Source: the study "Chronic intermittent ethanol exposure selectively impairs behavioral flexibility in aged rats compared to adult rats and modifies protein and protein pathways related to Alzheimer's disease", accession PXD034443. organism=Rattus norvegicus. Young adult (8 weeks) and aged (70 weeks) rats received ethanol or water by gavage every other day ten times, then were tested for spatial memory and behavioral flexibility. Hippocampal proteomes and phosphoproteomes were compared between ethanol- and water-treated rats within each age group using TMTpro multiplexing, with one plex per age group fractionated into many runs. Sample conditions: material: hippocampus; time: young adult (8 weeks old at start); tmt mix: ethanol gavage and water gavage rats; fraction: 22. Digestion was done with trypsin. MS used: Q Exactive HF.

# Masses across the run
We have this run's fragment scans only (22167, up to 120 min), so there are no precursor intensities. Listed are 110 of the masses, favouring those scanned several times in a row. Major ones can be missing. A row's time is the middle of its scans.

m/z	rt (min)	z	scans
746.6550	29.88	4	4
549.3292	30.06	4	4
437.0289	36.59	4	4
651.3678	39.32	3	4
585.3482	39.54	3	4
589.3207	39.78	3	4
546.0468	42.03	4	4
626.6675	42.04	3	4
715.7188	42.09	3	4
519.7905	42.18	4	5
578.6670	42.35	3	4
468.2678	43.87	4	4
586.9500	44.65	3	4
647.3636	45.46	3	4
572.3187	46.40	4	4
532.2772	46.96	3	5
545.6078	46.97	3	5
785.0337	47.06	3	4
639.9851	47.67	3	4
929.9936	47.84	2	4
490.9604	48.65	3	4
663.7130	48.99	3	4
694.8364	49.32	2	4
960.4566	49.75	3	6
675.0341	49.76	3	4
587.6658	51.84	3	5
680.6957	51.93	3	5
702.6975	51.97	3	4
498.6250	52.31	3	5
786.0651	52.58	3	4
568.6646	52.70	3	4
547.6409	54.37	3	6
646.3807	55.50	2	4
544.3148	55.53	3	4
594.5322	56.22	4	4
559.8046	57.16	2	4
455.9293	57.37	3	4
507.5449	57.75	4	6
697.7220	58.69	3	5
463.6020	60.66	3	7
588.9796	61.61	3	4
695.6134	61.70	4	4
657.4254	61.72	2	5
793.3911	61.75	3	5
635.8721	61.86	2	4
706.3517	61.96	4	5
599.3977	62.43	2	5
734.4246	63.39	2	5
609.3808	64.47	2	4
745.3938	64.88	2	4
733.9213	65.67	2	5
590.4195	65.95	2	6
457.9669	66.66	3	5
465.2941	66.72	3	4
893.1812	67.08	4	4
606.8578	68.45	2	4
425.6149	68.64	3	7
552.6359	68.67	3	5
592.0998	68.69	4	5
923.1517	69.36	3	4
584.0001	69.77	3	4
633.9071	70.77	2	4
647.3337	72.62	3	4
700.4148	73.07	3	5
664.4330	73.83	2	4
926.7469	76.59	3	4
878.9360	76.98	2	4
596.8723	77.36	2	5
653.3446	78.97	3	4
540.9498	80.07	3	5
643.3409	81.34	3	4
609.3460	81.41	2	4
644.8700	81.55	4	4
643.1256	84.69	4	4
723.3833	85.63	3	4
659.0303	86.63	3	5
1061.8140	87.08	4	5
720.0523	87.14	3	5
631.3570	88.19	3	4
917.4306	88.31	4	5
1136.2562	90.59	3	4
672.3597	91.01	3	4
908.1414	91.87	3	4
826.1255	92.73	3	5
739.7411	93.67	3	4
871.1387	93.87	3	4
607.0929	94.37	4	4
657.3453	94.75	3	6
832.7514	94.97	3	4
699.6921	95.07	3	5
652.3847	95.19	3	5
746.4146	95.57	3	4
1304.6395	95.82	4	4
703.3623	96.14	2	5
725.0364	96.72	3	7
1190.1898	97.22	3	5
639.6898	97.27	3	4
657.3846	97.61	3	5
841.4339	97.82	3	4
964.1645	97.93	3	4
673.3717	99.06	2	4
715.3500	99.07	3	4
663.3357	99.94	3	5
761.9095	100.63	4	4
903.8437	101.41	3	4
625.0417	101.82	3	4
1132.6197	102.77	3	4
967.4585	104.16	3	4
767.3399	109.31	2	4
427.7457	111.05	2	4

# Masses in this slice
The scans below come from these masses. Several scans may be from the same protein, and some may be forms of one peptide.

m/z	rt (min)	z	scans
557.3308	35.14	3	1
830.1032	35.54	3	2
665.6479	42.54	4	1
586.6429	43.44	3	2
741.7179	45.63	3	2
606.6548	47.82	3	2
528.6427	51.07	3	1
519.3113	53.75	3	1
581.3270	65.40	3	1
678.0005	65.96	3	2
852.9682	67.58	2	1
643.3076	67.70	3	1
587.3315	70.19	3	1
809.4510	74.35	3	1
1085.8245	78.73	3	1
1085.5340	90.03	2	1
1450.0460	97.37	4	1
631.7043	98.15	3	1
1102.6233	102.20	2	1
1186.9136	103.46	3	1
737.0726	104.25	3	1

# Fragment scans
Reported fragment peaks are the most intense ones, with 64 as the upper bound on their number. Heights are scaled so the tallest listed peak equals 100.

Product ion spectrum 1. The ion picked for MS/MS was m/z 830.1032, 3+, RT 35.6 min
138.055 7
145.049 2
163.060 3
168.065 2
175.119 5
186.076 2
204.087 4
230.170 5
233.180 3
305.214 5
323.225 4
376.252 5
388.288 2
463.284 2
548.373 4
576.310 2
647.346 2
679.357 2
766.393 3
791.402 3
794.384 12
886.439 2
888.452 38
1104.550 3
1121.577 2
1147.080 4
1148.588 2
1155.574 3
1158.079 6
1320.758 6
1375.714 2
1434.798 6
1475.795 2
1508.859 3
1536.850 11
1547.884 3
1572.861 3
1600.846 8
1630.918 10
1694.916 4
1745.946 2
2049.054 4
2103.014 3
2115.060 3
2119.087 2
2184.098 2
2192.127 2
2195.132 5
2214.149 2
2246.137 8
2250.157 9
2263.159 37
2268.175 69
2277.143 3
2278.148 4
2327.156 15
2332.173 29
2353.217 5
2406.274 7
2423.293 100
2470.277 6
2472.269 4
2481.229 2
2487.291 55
Assignment: [TMTpro]-ASSEDM[Oxidation]LNK[TMTpro]PGSASSGVAR
Est. probability: 0.99
From: Sperm antigen with calponin homology and coiled-coil domains 1 (Specc1, A0A0G2K5D7)
Assignments: 175.119 is y1, 305.214 is tag ion, 376.252 is b1, 463.284 is b2, 576.310 is y6, 647.346 is y7, 679.357 is b4, 766.393 is a5, 791.402 is y9, 794.384 is b5, 888.452 is y10, 1104.550 is b8-CH4SO, 1148.588 is b18-H2O^2, 1320.758 is y11, 1434.798 is y12, 1536.850 is b9-CH4SO, 1547.884 is y13, 1572.861 is a9, 1600.846 is b9, 1630.918 is y14-CH4SO, 1694.916 is y14, 1745.946 is y15-CH4SO, 2049.054 is y18-CH4SO

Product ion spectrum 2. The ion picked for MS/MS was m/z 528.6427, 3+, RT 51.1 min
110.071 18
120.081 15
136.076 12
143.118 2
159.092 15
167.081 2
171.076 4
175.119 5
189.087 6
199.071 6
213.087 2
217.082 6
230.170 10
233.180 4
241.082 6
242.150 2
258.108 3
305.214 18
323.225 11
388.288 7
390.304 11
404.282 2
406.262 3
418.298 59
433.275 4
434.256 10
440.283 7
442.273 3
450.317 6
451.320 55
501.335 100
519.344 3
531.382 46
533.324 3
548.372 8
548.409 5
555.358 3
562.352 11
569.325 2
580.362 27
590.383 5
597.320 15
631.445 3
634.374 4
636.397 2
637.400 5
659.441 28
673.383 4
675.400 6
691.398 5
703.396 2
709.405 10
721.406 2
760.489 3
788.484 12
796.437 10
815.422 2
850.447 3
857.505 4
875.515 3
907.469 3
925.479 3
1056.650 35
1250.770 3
Assignment: [TMTpro]-ILQESEEK[TMTpro]
Est. probability: 0.99
From: Protein PIGBOS1 (Pigbos1, C0HLN0)
Assignments: 189.087 is internal ES-CO, 199.071 is internal ES-H2O, 217.082 is internal ES, 242.150 is internal LQ, 258.108 is internal QE, 305.214 is tag ion, 390.304 is a1, 418.298 is b1, 451.320 is y1, 531.382 is b2, 562.352 is y2-H2O, 580.362 is y2, 631.445 is a3, 659.441 is b3, 691.398 is y3-H2O, 709.405 is y3, 760.489 is a4, 788.484 is b4, 796.437 is y4, 857.505 is b5-H2O, 875.515 is b5, 907.469 is y5-H2O, 925.479 is y5

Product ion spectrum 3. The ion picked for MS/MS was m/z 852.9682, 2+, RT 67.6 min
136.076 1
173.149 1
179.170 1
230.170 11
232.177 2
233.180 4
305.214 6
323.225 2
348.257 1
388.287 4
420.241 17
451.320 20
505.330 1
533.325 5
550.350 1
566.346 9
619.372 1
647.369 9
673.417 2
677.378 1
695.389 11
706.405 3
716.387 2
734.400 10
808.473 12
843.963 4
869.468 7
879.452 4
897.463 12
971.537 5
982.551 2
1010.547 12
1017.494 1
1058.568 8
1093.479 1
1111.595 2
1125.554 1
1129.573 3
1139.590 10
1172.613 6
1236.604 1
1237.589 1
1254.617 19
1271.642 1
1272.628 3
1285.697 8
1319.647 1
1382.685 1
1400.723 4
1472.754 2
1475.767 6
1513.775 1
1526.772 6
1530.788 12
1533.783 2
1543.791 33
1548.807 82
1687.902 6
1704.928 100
Assignment: [TMTpro]-DLNSYLEDK[TMTpro]
Est. probability: 0.99
From: Eukaryotic translation elongation factor 1 epsilon 1 (Eef1e1, A0A8I6A4G8)
Assignments: 136.076 is immonium Y, 305.214 is tag ion, 420.241 is b1, 451.320 is y1, 505.330 is a2, 533.325 is b2, 566.346 is y2, 619.372 is a3, 647.369 is b3, 677.378 is y3-H2O, 695.389 is y3, 706.405 is a4, 716.387 is b4-H2O, 734.400 is b4, 808.473 is y4, 843.963 is p-H2O^2, 869.468 is a5, 879.452 is b5-H2O, 897.463 is b5, 971.537 is y5, 982.551 is a6, 1010.547 is b6, 1058.568 is y6, 1111.595 is a7, 1139.590 is b7, 1172.613 is y7, 1236.604 is b8-H2O, 1237.589 is b8-NH3, 1254.617 is b8, 1285.697 is y8, 1704.928 is p

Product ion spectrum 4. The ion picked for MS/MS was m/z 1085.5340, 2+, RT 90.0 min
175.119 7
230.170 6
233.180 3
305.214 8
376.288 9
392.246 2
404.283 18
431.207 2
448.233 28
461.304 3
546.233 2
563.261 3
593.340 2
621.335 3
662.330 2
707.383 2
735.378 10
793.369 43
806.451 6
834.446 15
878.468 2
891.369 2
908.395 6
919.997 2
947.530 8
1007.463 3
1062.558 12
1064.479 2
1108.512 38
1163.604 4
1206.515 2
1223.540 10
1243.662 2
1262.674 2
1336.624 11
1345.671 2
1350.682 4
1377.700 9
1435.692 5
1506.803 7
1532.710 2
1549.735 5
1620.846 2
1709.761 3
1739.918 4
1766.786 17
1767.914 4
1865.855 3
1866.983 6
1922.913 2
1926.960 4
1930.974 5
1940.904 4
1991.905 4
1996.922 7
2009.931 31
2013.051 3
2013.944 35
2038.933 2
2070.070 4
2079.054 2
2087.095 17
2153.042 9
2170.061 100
Assignment: [TMTpro]-VGC[Carbamidomethyl]NVLDTVDMVDC[Carbamidomethyl]LR
Est. probability: 0.99
From: Neuroligin-3 (Nlgn3, Q62889)
Assignments: 175.119 is y1, 305.214 is tag ion, 376.288 is a1, 404.283 is b1, 431.207 is y3-NH3, 448.233 is y3, 461.304 is b2, 546.233 is y4-NH3, 563.261 is y4, 593.340 is a3, 621.335 is b3, 662.330 is y5, 707.383 is a4, 735.378 is b4, 793.369 is y6, 806.451 is a5, 834.446 is b5, 891.369 is y7-NH3, 908.395 is y7, 947.530 is b6, 1007.463 is y8, 1062.558 is b7, 1108.512 is y9, 1163.604 is b8, 1206.515 is y10-NH3, 1223.540 is y10, 1262.674 is b9, 1336.624 is y11, 1377.700 is b10, 1435.692 is y12, 1532.710 is y13-NH3, 1549.735 is y13, 1709.761 is y14, 1766.786 is y15, 1865.855 is b14-NH3, 2170.061 is p

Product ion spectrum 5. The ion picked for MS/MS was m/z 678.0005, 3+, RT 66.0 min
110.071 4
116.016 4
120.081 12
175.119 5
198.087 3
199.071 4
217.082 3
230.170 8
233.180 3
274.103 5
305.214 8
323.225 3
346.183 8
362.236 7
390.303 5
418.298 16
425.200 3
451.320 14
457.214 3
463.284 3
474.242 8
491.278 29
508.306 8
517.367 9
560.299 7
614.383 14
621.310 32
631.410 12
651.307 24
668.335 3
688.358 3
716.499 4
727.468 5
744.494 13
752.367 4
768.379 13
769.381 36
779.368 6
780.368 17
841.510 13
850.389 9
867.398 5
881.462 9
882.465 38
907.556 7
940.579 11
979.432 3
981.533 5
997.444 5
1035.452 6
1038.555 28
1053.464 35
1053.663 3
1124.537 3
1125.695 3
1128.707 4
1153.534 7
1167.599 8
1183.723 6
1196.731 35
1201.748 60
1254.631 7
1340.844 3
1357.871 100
Assignment: [TMTpro]-GEC[Carbamidomethyl]QSEGVLFFQGNR
Est. probability: 0.99
From: Hemopexin (Hpx, P20059)
Assignments: 120.081 is immonium F, 175.119 is y1, 274.103 is internal SEG, 305.214 is tag ion, 346.183 is y3, 362.236 is b1, 457.214 is y4-NH3, 463.284 is a2, 474.242 is y4, 491.278 is b2, 621.310 is y5, 651.307 is b3, 768.379 is y6, 779.368 is b4, 881.462 is y7

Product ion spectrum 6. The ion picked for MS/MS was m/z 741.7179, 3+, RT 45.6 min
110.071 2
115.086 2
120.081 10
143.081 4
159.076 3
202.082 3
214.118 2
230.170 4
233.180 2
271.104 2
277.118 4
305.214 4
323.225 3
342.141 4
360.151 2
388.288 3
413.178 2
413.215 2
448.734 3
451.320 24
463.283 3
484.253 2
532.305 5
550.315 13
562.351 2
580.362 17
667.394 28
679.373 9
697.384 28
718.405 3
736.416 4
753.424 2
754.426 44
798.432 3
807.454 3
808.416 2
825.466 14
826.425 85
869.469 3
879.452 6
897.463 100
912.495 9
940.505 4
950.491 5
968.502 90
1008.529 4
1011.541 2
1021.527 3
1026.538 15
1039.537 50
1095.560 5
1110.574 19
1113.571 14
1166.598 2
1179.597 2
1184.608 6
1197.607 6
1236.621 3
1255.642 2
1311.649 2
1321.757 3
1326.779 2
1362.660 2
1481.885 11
Assignment: [TMTpro]-GTSFEAAAASGGSASSEK[TMTpro]
Est. probability: 0.99
From: Electron transfer flavoprotein subunit alpha, mitochondrial (Etfa, P13803)
Assignments: 115.086 is internal AA-CO, 120.081 is immonium F, 143.081 is internal AA, 159.076 is internal AS, 202.082 is internal SGG, 214.118 is internal AAA, 277.118 is internal FE, 305.214 is tag ion, 451.320 is y1, 463.283 is b2, 532.305 is b3-H2O, 550.315 is b3, 562.351 is y2-H2O, 580.362 is y2, 667.394 is y3, 679.373 is b4-H2O, 697.384 is b4, 736.416 is y4-H2O, 754.426 is y4, 798.432 is a5, 807.454 is y5-H2O, 808.416 is b5-H2O, 825.466 is y5, 826.425 is b5, 869.469 is a6, 879.452 is b6-H2O, 897.463 is b6, 912.495 is y6, 940.505 is a7, 950.491 is b7-H2O, 968.502 is b7, 1008.529 is y8-H2O, 1011.541 is a8, 1021.527 is b8-H2O, 1026.538 is y8, 1039.537 is b8, 1095.560 is y9-H2O, 1110.574 is b9, 1113.571 is y9, 1166.598 is y10-H2O, 1179.597 is b10-H2O, 1184.608 is y10, 1197.607 is b10, 1236.621 is b11-H2O, 1255.642 is y11, 1311.649 is b12

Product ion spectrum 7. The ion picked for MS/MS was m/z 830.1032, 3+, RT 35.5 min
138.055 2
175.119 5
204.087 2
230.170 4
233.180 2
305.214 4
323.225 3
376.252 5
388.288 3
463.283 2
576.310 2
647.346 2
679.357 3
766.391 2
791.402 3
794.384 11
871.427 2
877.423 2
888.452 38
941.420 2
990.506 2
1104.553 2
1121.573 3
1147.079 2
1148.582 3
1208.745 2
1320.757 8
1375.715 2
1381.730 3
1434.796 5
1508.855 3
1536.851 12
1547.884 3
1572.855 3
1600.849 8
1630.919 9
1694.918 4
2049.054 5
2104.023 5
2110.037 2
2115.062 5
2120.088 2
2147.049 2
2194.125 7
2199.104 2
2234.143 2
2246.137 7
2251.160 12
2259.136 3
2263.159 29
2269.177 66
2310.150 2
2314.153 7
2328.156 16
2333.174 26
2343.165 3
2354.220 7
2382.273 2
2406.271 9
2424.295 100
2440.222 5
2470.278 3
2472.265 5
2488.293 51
Same precursor as scan 1 and at about the same time. The peaks in common include scan 1's y6, y7, y9, y10, y11, y12, y13 and y14.
Assignment: [TMTpro]-ASSEDM[Oxidation]LNK[TMTpro]PGSASSGVAR
Est. probability: 0.99
From: Sperm antigen with calponin homology and coiled-coil domains 1 (Specc1, A0A0G2K5D7)
Assignments: 175.119 is y1, 305.214 is tag ion, 376.252 is b1, 463.283 is b2, 576.310 is y6, 647.346 is y7, 679.357 is b4, 766.391 is a5, 791.402 is y9, 794.384 is b5, 871.427 is y10-NH3, 877.423 is b6-CH4SO, 888.452 is y10, 941.420 is b6, 990.506 is b7-CH4SO, 1104.553 is b8-CH4SO, 1148.582 is b18-H2O^2, 1320.757 is y11, 1434.796 is y12, 1536.851 is b9-CH4SO, 1547.884 is y13, 1572.855 is a9, 1600.849 is b9, 1630.919 is y14-CH4SO, 1694.918 is y14, 2049.054 is y18-CH4SO, 2488.293 is p

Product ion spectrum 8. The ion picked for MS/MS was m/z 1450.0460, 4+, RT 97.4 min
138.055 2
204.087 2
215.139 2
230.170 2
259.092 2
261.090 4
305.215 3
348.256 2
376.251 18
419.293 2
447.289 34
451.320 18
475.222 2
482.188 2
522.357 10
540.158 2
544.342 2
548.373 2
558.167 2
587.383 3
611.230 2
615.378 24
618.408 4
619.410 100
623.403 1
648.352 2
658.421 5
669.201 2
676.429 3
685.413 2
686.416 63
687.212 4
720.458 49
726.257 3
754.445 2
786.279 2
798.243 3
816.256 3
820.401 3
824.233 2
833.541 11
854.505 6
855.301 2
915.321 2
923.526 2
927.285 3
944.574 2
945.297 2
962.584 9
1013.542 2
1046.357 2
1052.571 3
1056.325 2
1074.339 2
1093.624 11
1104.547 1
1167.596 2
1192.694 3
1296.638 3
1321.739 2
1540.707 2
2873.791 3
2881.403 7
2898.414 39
Assignment: unknown

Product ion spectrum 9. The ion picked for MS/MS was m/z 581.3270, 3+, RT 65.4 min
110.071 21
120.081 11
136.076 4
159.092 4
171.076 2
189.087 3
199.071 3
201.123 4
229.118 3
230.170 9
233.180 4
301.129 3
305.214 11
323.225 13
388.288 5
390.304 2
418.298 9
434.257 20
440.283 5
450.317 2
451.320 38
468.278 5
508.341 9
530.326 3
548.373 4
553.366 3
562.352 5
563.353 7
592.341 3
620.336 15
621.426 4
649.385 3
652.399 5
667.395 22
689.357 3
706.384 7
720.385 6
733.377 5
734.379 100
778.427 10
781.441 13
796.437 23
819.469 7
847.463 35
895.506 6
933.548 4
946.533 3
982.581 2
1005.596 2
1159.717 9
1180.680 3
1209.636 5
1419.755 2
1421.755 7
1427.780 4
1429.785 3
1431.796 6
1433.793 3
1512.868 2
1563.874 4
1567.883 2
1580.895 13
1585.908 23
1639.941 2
Assignment: [TMTpro]-EWNIVESEK[TMTpro]
Est. probability: 0.95
From: RNA polymerase-associated protein RTF1 homolog (Rtf1, A0A8I6AGX2)
Assignments: 159.092 is immonium W, 201.123 is internal VE-CO, 229.118 is internal VE, 301.129 is internal WN, 305.214 is tag ion, 434.257 is b1, 451.320 is y1, 562.352 is y2-H2O, 592.341 is a2, 620.336 is b2, 649.385 is y3-H2O, 667.395 is y3, 706.384 is a3, 734.379 is b3, 778.427 is y4-H2O, 796.437 is y4, 819.469 is a4, 847.463 is b4, 895.506 is y5, 946.533 is b5

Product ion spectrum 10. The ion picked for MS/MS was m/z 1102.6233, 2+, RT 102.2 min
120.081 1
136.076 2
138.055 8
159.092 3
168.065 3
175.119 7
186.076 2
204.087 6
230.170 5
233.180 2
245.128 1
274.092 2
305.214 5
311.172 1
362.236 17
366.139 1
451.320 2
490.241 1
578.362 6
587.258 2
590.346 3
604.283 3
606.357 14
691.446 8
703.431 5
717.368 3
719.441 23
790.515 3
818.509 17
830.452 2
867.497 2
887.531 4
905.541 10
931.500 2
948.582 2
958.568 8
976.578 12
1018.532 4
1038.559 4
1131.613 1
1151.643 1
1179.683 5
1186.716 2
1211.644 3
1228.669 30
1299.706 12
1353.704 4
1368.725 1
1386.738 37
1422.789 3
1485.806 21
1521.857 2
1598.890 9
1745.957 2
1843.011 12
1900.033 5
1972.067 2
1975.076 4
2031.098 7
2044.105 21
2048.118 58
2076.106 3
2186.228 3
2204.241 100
Assignment: [TMTpro]-GPFLVSAPLSTIINWER
Est. probability: 0.99
From: Chromodomain-helicase-DNA-binding protein 4 (Chd4, E9PU01)
Assignments: 120.081 is immonium F, 159.092 is immonium W, 175.119 is y1, 245.128 is internal PF, 305.214 is tag ion, 362.236 is b1, 490.241 is y3, 578.362 is a3, 587.258 is y4-NH3, 604.283 is y4, 606.357 is b3, 691.446 is a4, 717.368 is y5, 719.441 is b4, 790.515 is a5, 818.509 is b5, 830.452 is y6, 887.531 is b6-H2O, 905.541 is b6, 931.500 is y7, 948.582 is a7, 958.568 is b7-H2O, 976.578 is b7, 1018.532 is y8, 1131.613 is y9, 1186.716 is b9, 1211.644 is y10-NH3, 1228.669 is y10, 1299.706 is y11, 1368.725 is y12-H2O, 1386.738 is y12, 1485.806 is y13, 1598.890 is y14, 1745.957 is y15, 1843.011 is y16, 2204.241 is p

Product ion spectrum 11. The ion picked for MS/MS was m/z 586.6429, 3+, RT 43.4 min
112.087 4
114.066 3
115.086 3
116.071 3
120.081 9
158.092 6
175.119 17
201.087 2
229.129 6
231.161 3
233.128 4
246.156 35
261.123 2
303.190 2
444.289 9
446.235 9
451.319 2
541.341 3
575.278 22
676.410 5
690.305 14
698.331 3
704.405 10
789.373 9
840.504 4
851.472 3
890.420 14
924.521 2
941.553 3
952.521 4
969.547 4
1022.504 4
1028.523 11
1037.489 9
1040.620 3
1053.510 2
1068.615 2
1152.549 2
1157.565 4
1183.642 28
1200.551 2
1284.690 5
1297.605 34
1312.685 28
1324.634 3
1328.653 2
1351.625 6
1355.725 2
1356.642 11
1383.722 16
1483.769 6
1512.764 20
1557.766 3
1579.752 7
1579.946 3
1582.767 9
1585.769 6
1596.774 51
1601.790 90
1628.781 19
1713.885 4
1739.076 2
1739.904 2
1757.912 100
Assignment: [TMTpro]-RPYFTVDEAEAR
Est. probability: 0.99
From: Nectin-1 (Nectin1, A6J3U6)
Assignments: 112.087 is immonium R-NH3, 120.081 is immonium F, 158.092 is y1-NH3, 175.119 is y1, 201.087 is internal EA, 229.129 is y2-NH3, 231.161 is b1^2, 233.128 is internal PY-CO, 246.156 is y2, 261.123 is internal PY, 446.235 is y4, 541.341 is b2-NH3, 575.278 is y5, 690.305 is y6, 704.405 is b3-NH3, 789.373 is y7, 851.472 is b4-NH3, 890.420 is y8, 941.553 is a5, 952.521 is b5-NH3, 969.547 is b5, 1037.489 is y9, 1040.620 is a6, 1068.615 is b6, 1183.642 is b7, 1200.551 is y10, 1284.690 is a8, 1297.605 is y11, 1312.685 is b8, 1355.725 is a9, 1383.722 is b9, 1512.764 is b10, 1757.912 is p

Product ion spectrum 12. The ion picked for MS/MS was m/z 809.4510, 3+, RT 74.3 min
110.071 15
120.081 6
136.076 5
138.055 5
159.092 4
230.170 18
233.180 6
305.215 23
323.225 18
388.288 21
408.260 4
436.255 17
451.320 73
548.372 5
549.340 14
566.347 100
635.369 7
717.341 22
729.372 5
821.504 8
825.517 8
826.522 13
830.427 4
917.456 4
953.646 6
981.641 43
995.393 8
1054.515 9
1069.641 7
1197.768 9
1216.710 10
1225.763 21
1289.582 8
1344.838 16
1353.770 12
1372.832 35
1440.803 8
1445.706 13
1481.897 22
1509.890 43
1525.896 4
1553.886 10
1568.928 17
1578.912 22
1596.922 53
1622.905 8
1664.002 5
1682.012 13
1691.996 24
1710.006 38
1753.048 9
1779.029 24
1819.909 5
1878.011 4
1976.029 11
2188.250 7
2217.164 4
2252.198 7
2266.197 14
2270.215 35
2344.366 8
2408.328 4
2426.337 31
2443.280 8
Assignment: [TMTpro]-MIK[TMTpro]PFFHSLC[Trioxidation]DK[TMTpro]
Est. probability: 0.90
From: Thioredoxin (Txn, P11232)
Assignments: 110.071 is immonium H, 120.081 is immonium F, 305.215 is tag ion, 408.260 is a1, 436.255 is b1, 451.320 is y1, 549.340 is b2, 566.347 is y2, 717.341 is y3, 729.372 is internal PFFHSL, 830.427 is y4, 917.456 is y5, 953.646 is a3, 981.641 is b3, 1054.515 is y6, 1197.768 is a5, 1225.763 is b5, 1344.838 is a6, 1372.832 is b6, 1445.706 is y9, 1481.897 is a7, 1509.890 is b7, 1568.928 is a8, 1578.912 is b8-H2O, 1596.922 is b8, 1682.012 is a9, 1691.996 is b9-H2O, 1710.006 is b9, 1878.011 is y10, 1976.029 is b11, 2426.337 is p

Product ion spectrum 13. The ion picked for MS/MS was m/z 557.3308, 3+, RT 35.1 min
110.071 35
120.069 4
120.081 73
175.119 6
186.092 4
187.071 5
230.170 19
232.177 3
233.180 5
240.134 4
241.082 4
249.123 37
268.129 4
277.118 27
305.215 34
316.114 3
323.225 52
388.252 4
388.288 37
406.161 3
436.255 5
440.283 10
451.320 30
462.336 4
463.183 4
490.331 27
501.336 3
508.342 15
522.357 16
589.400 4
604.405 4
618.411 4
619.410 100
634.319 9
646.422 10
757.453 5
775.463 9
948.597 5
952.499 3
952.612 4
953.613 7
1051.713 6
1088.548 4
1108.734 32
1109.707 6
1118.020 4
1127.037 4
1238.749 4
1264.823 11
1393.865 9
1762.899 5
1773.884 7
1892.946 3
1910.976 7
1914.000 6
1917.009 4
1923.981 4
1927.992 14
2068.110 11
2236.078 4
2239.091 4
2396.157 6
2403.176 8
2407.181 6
Assignment: FEEGVGK[TMTpro]PAK[TMTpro]
Est. probability: 0.99
From: Exocyst complex component 8 (Exoc8, O54924)
Assignments: 120.081 is immonium F, 187.071 is internal EG, 249.123 is a2, 277.118 is b2, 305.215 is tag ion, 316.114 is internal EEG, 406.161 is b3, 451.320 is y1, 462.336 is internal GK[TMTpro]-CO, 463.183 is b4, 490.331 is internal GK[TMTpro], 522.357 is y2, 589.400 is internal VGK[TMTpro], 604.405 is y6^2, 619.410 is y3, 646.422 is internal GVGK[TMTpro], 1051.713 is y4, 1108.734 is y5, 1264.823 is y7, 1393.865 is y8

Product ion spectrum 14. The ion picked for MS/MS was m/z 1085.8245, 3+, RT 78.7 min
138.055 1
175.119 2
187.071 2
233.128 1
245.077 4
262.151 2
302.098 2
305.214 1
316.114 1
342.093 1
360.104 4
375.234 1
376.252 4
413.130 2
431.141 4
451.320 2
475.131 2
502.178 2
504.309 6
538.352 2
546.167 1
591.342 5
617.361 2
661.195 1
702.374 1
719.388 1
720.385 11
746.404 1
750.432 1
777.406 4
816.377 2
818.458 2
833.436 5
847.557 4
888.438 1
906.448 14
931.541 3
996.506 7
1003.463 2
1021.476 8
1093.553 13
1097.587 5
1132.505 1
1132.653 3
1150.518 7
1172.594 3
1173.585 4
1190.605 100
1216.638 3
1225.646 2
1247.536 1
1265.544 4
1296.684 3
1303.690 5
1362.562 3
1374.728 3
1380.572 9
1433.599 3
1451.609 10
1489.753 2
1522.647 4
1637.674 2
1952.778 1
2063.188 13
Assignment: [TMTpro]-AGASEGEDEDDAADEDALPPYSELELSR
Est. probability: 0.99
From: Immunoglobulin-like domain containing receptor 2 (Ildr2, D3ZGJ1)
Assignments: 175.119 is y1, 187.071 is internal EG, 245.077 is internal ED, 262.151 is y2, 302.098 is internal GED, 305.214 is tag ion, 316.114 is internal EGE, 342.093 is internal DED-H2O, 360.104 is internal DED, 375.234 is y3, 376.252 is b1, 431.141 is internal EGED, 475.131 is internal DEDD, 504.309 is b3, 591.342 is b4, 617.361 is y5, 702.374 is b5-H2O, 720.385 is b5, 746.404 is y6, 777.406 is b6, 833.436 is y7, 888.438 is b7-H2O, 906.448 is b7, 996.506 is y8, 1003.463 is b8-H2O, 1021.476 is b8, 1093.553 is y9, 1132.505 is b9-H2O, 1150.518 is b9, 1172.594 is y10-H2O, 1173.585 is y10-NH3, 1190.605 is y10, 1247.536 is b10-H2O, 1265.544 is b10, 1303.690 is y11, 1362.562 is b11-H2O, 1374.728 is y12, 1380.572 is b11, 1433.599 is b12-H2O, 1451.609 is b12, 1489.753 is y13, 1522.647 is b13, 1637.674 is b14, 1952.778 is b17

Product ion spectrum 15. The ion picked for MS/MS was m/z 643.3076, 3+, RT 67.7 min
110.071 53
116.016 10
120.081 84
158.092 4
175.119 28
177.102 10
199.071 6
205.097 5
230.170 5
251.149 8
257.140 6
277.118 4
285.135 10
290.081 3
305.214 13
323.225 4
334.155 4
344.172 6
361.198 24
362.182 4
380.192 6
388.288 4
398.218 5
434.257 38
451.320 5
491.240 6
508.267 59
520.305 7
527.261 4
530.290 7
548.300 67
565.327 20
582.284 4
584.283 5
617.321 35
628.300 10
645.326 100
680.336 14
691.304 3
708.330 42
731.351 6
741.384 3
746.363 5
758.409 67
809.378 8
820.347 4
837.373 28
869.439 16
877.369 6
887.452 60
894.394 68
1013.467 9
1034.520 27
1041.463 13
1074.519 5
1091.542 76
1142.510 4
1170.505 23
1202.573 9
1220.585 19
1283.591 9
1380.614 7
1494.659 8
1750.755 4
Assignment: [TMTpro]-ENC[Carbamidomethyl]EGFELHFWR
Est. probability: 0.99
From: Testin (Tes, Q2LAP6)
Assignments: 110.071 is immonium H, 120.081 is immonium F, 158.092 is y1-NH3, 175.119 is y1, 177.102 is internal GF-CO, 205.097 is internal GF, 251.149 is internal LH, 257.140 is internal HF-CO, 277.118 is internal FE, 285.135 is internal HF, 290.081 is internal C[Carbamidomethyl]E, 305.214 is tag ion, 334.155 is internal FW, 344.172 is y2-NH3, 361.198 is y2, 362.182 is internal ELH-H2O, 380.192 is internal ELH, 398.218 is internal LHF, 434.257 is b1, 491.240 is y3-NH3, 508.267 is y3, 520.305 is a2, 527.261 is internal FELH, 530.290 is b2-H2O, 548.300 is b2, 628.300 is y4-NH3, 645.326 is y4, 680.336 is a3, 691.304 is b3-NH3, 708.330 is b3, 741.384 is y5-NH3, 758.409 is y5, 809.378 is a4, 820.347 is b4-NH3, 837.373 is b4, 869.439 is y6-H2O, 877.369 is b5-NH3, 887.452 is y6, 894.394 is b5, 1013.467 is a6, 1034.520 is y7, 1041.463 is b6, 1074.519 is y8-NH3, 1091.542 is y8, 1142.510 is a7, 1170.505 is b7, 1202.573 is y9-H2O, 1220.585 is y9, 1283.591 is b8, 1380.614 is y10, 1494.659 is y11

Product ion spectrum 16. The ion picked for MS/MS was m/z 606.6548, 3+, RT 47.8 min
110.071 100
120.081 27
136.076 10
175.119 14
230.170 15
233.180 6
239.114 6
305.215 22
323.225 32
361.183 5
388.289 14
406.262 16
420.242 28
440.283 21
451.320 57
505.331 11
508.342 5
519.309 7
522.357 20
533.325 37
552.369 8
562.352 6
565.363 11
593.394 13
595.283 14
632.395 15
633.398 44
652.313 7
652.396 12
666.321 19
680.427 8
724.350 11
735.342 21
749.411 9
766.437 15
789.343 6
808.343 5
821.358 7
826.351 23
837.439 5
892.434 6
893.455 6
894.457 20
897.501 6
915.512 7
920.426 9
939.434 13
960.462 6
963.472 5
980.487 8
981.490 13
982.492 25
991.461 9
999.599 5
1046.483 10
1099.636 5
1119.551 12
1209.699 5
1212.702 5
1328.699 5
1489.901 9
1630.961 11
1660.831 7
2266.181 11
Assignment: HTLDGAAC[Carbamidomethyl]LLNSNK[TMTpro]
Est. probability: 0.99
From: MOB-like protein phocein (Mob4, Q9QYW3)
Assignments: 110.071 is immonium H, 239.114 is b2, 305.215 is tag ion, 451.320 is y1, 565.363 is y2, 595.283 is b6, 652.396 is y3, 666.321 is b7, 749.411 is y4-NH3, 766.437 is y4, 808.343 is b8-H2O, 826.351 is b8, 939.434 is b9

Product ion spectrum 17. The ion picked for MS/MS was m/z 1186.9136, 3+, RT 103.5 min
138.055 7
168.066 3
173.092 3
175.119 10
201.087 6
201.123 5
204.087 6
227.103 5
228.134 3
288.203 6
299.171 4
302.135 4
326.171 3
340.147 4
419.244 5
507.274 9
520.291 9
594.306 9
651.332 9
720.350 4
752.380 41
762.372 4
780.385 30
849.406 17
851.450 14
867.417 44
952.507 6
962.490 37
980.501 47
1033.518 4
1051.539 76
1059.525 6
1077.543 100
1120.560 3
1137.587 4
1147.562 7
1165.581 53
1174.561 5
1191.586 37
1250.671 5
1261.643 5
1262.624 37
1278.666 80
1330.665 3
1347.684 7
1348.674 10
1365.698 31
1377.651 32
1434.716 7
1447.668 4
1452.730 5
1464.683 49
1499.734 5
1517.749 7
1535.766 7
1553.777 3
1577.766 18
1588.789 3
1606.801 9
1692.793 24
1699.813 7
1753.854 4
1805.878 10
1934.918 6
Assignment: [TMTpro]-SDSWSLANLSSTAELDLSDANPEVTMTMLR
Est. probability: 0.98
From: Ankyrin repeat and FYVE domain containing 1 (Ankfy1, A0A8I5Y6Q8)
Assignments: 173.092 is internal TA, 175.119 is y1, 201.087 is internal AE, 201.123 is internal SL, 227.103 is internal PE, 228.134 is internal NL, 288.203 is y2, 299.171 is internal LAN, 302.135 is internal TAE, 326.171 is y5^2, 419.244 is y3, 507.274 is b2, 520.291 is y4, 594.306 is b3, 651.332 is y5, 752.380 is y6, 762.372 is b4-H2O, 780.385 is b4, 849.406 is b5-H2O, 851.450 is y7, 867.417 is b5, 952.507 is a6, 962.490 is b6-H2O, 980.501 is b6, 1051.539 is b7, 1059.525 is y9-H2O, 1077.543 is y9, 1137.587 is a8, 1147.562 is b8-H2O, 1165.581 is b8, 1174.561 is y10-NH3, 1191.586 is y10, 1250.671 is a9, 1261.643 is b9-NH3, 1262.624 is y11, 1278.666 is b9, 1347.684 is b10-H2O, 1348.674 is b10-NH3, 1365.698 is b10, 1377.651 is y12, 1434.716 is b11-H2O, 1447.668 is y13-NH3, 1452.730 is b11, 1464.683 is y13, 1535.766 is b12-H2O, 1553.777 is b12, 1577.766 is y14, 1606.801 is b13-H2O, 1692.793 is y15, 1753.854 is b14, 1805.878 is y16, 1934.918 is y17

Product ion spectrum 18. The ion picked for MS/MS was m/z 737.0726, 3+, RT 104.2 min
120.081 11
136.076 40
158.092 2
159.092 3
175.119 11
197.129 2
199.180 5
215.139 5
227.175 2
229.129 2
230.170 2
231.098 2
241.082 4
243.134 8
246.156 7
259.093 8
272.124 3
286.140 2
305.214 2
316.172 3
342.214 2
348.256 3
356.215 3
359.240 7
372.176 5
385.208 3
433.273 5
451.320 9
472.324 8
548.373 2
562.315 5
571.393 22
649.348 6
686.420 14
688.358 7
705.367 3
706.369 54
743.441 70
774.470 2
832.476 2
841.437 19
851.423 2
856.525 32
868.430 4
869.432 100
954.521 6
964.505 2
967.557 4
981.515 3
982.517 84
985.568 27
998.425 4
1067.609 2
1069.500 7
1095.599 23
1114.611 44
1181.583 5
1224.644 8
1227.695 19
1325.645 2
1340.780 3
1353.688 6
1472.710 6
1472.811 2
Assignment: [TMTpro]-QESGYLIEEIGDVLLAR
Est. probability: 0.99
From: Rho guanine nucleotide exchange factor 1 (Arhgef1, Q9Z1I6)
Assignments: 136.076 is immonium Y, 158.092 is y1-NH3, 175.119 is y1, 199.180 is internal LI-CO, 215.139 is internal IE-CO, 227.175 is internal LI, 229.129 is y2-NH3, 231.098 is internal EE-CO, 241.082 is internal EE-H2O, 243.134 is internal IE, 246.156 is y2, 259.093 is internal EE, 272.124 is internal GDV, 286.140 is internal IGD, 305.214 is tag ion, 342.214 is y3-NH3, 359.240 is y3, 372.176 is internal IEE, 385.208 is internal IGDV, 433.273 is b1, 472.324 is y4, 562.315 is b2, 571.393 is y5, 649.348 is b3, 686.420 is y6, 688.358 is b4-H2O, 706.369 is b4, 743.441 is y7, 841.437 is a5, 851.423 is b5-H2O, 856.525 is y8, 869.432 is b5, 954.521 is a6, 964.505 is b6-H2O, 967.557 is y9-H2O, 982.517 is b6, 985.568 is y9, 1067.609 is a7, 1095.599 is b7, 1114.611 is y10, 1224.644 is b8, 1227.695 is y11, 1340.780 is y12, 1353.688 is b9

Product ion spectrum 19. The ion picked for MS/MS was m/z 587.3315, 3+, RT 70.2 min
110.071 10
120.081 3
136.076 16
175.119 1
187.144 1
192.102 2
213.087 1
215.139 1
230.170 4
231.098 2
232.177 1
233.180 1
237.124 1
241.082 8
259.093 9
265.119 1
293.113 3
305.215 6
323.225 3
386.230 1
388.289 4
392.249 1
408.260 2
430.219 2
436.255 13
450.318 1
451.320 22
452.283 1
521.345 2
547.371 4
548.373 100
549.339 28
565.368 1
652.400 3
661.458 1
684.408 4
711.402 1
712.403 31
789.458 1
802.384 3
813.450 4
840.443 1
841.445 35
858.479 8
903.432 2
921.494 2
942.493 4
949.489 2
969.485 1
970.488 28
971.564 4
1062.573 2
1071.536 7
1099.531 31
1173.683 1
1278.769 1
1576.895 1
Assignment: [TMTpro]-MLYEEEIPK[TMTpro]
Est. probability: 0.99
From: Protein phosphatase 1 regulatory subunit (Ppp1r12b, A6ICC9)
Assignments: 136.076 is immonium Y, 231.098 is internal EE-CO, 241.082 is internal EE-H2O, 259.093 is internal EE, 265.119 is internal YE-CO, 293.113 is internal YE, 305.215 is tag ion, 408.260 is a1, 436.255 is b1, 451.320 is y1, 521.345 is a2, 548.373 is y2, 549.339 is b2, 661.458 is y3, 684.408 is a3, 712.403 is b3, 813.450 is a4, 841.445 is b4, 942.493 is a5, 970.488 is b5, 1071.536 is a6, 1099.531 is b6

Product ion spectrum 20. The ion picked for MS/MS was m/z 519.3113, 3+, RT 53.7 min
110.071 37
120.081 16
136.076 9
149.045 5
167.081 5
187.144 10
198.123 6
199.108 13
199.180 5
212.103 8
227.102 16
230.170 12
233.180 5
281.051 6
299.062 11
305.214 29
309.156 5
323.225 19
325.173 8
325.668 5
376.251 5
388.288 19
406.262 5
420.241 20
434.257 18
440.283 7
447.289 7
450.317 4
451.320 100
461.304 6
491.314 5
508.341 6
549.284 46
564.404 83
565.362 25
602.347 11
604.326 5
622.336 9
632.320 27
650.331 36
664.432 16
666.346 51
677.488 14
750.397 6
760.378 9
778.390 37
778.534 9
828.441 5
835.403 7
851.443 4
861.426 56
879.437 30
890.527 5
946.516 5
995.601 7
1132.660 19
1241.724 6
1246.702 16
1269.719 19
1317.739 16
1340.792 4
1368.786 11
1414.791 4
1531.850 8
Assignment: [TMTpro]-EDTQTLLK[TMTpro]
Est. probability: 0.99
From: Eukaryotic translation elongation factor 1 epsilon 1 (Eef1e1, A0A8I6A4G8)
Assignments: 305.214 is tag ion, 406.262 is a1, 434.257 is b1, 451.320 is y1, 549.284 is b2, 564.404 is y2, 622.336 is a3, 632.320 is b3-H2O, 650.331 is b3, 677.488 is y3, 750.397 is a4, 760.378 is b4-H2O, 778.390 is b4, 778.534 is y4, 851.443 is a5, 861.426 is b5-H2O, 879.437 is b5

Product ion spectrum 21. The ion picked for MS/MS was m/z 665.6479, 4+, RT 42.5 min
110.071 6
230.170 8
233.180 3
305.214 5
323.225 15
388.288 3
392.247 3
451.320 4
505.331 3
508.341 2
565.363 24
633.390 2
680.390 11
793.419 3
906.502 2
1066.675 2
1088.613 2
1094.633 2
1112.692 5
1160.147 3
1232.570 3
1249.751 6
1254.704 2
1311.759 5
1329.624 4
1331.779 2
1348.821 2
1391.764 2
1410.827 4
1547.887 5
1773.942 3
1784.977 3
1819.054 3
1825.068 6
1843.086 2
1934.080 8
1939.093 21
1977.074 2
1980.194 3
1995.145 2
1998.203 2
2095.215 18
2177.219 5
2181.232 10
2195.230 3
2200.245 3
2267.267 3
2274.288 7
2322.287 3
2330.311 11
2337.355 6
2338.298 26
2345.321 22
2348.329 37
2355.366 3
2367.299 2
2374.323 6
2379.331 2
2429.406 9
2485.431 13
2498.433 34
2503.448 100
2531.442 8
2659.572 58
Assignment: [TMTpro]-LGLNDK[TMTpro]VLFDNTGRGK[TMTpro]
Est. probability: 0.35
From: AP-1 complex subunit mu-1 (Ap1m1, Q32Q06), if the peptide is right
Assignments: 305.214 is tag ion, 451.320 is y1, 508.341 is y2, 1311.759 is y9, 1348.821 is b7, 1410.827 is y10, 1825.068 is y11-H2O, 1843.086 is y11, 1939.093 is b12, 2659.572 is p

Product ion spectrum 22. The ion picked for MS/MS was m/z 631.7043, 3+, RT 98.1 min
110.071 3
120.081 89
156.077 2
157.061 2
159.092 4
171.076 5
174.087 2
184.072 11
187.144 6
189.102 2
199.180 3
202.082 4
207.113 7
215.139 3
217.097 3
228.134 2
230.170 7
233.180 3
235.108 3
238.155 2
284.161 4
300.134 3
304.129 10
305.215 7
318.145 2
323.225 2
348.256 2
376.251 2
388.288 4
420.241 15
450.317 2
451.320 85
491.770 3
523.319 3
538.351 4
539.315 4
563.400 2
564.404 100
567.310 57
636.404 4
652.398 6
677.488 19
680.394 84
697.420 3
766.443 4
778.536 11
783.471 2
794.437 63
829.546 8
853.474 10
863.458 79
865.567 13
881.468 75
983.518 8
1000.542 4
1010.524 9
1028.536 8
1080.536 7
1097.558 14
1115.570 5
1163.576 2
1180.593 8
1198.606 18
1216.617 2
Assignment: [TMTpro]-DFLNSFSTLLK[TMTpro]
Est. probability: 0.99
From: Guanylate cyclase soluble subunit alpha-1 (Gucy1a1, P19686)
Assignments: 120.081 is immonium F, 174.087 is internal NS-CO, 184.072 is internal NS-H2O, 187.144 is internal TL-CO, 202.082 is internal NS, 207.113 is internal SF-CO, 215.139 is internal TL, 217.097 is internal SF-H2O, 228.134 is internal LN, 235.108 is internal SF, 305.215 is tag ion, 420.241 is b1, 451.320 is y1, 539.315 is a2, 564.404 is y2, 567.310 is b2, 652.398 is a3, 677.488 is y3, 680.394 is b3, 766.443 is a4, 778.536 is y4, 794.437 is b4, 853.474 is a5, 863.458 is b5-H2O, 865.567 is y5, 881.468 is b5, 1000.542 is a6, 1010.524 is b6-H2O, 1028.536 is b6, 1097.558 is b7-H2O, 1115.570 is b7, 1198.606 is b8-H2O, 1216.617 is b8

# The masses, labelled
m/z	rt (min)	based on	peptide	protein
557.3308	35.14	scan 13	FEEGVGK[TMTpro]PAK[TMTpro]	Exoc8
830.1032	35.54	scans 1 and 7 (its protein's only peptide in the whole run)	[TMTpro]-ASSEDM[Oxidation]LNK[TMTpro]PGSASSGVAR	Specc1 (rests on one peptide)
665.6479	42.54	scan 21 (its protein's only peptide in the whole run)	[TMTpro]-LGLNDK[TMTpro]VLFDNTGRGK[TMTpro] (only a guess)	Ap1m1, if the peptide is right (rests on one peptide)
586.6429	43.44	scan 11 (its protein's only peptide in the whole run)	[TMTpro]-RPYFTVDEAEAR	Nectin1 (rests on one peptide)
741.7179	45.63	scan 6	[TMTpro]-GTSFEAAAASGGSASSEK[TMTpro]	Etfa
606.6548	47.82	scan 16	HTLDGAAC[Carbamidomethyl]LLNSNK[TMTpro]	Mob4
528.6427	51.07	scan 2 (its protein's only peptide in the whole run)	[TMTpro]-ILQESEEK[TMTpro]	Pigbos1 (rests on one peptide)
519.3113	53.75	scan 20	[TMTpro]-EDTQTLLK[TMTpro]	Eef1e1
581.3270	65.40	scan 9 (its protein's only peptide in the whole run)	[TMTpro]-EWNIVESEK[TMTpro]	Rtf1 (rests on one peptide)
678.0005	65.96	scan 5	[TMTpro]-GEC[Carbamidomethyl]QSEGVLFFQGNR	Hpx
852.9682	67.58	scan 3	[TMTpro]-DLNSYLEDK[TMTpro]	Eef1e1
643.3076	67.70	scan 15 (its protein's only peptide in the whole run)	[TMTpro]-ENC[Carbamidomethyl]EGFELHFWR	Tes (rests on one peptide)
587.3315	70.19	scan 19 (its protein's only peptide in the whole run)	[TMTpro]-MLYEEEIPK[TMTpro]	Ppp1r12b (rests on one peptide)
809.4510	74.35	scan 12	[TMTpro]-MIK[TMTpro]PFFHSLC[Trioxidation]DK[TMTpro]	Txn
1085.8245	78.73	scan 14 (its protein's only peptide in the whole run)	[TMTpro]-AGASEGEDEDDAADEDALPPYSELELSR	Ildr2 (rests on one peptide)
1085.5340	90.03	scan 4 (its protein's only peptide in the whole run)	[TMTpro]-VGC[Carbamidomethyl]NVLDTVDMVDC[Carbamidomethyl]LR	Nlgn3 (rests on one peptide)
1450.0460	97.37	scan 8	not assigned	-
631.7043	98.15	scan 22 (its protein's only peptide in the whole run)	[TMTpro]-DFLNSFSTLLK[TMTpro]	Gucy1a1 (rests on one peptide)
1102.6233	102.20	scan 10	[TMTpro]-GPFLVSAPLSTIINWER	Chd4
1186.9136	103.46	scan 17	[TMTpro]-SDSWSLANLSSTAELDLSDANPEVTMTMLR	Ankfy1
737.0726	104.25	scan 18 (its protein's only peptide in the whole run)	[TMTpro]-QESGYLIEEIGDVLLAR	Arhgef1 (rests on one peptide)

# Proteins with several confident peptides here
- Scans 3 and 20: 2 peptides of Eukaryotic translation elongation factor 1 epsilon 1 (Eef1e1, A0A8I6A4G8). These scans cover residues 89-105 of its 223 residues.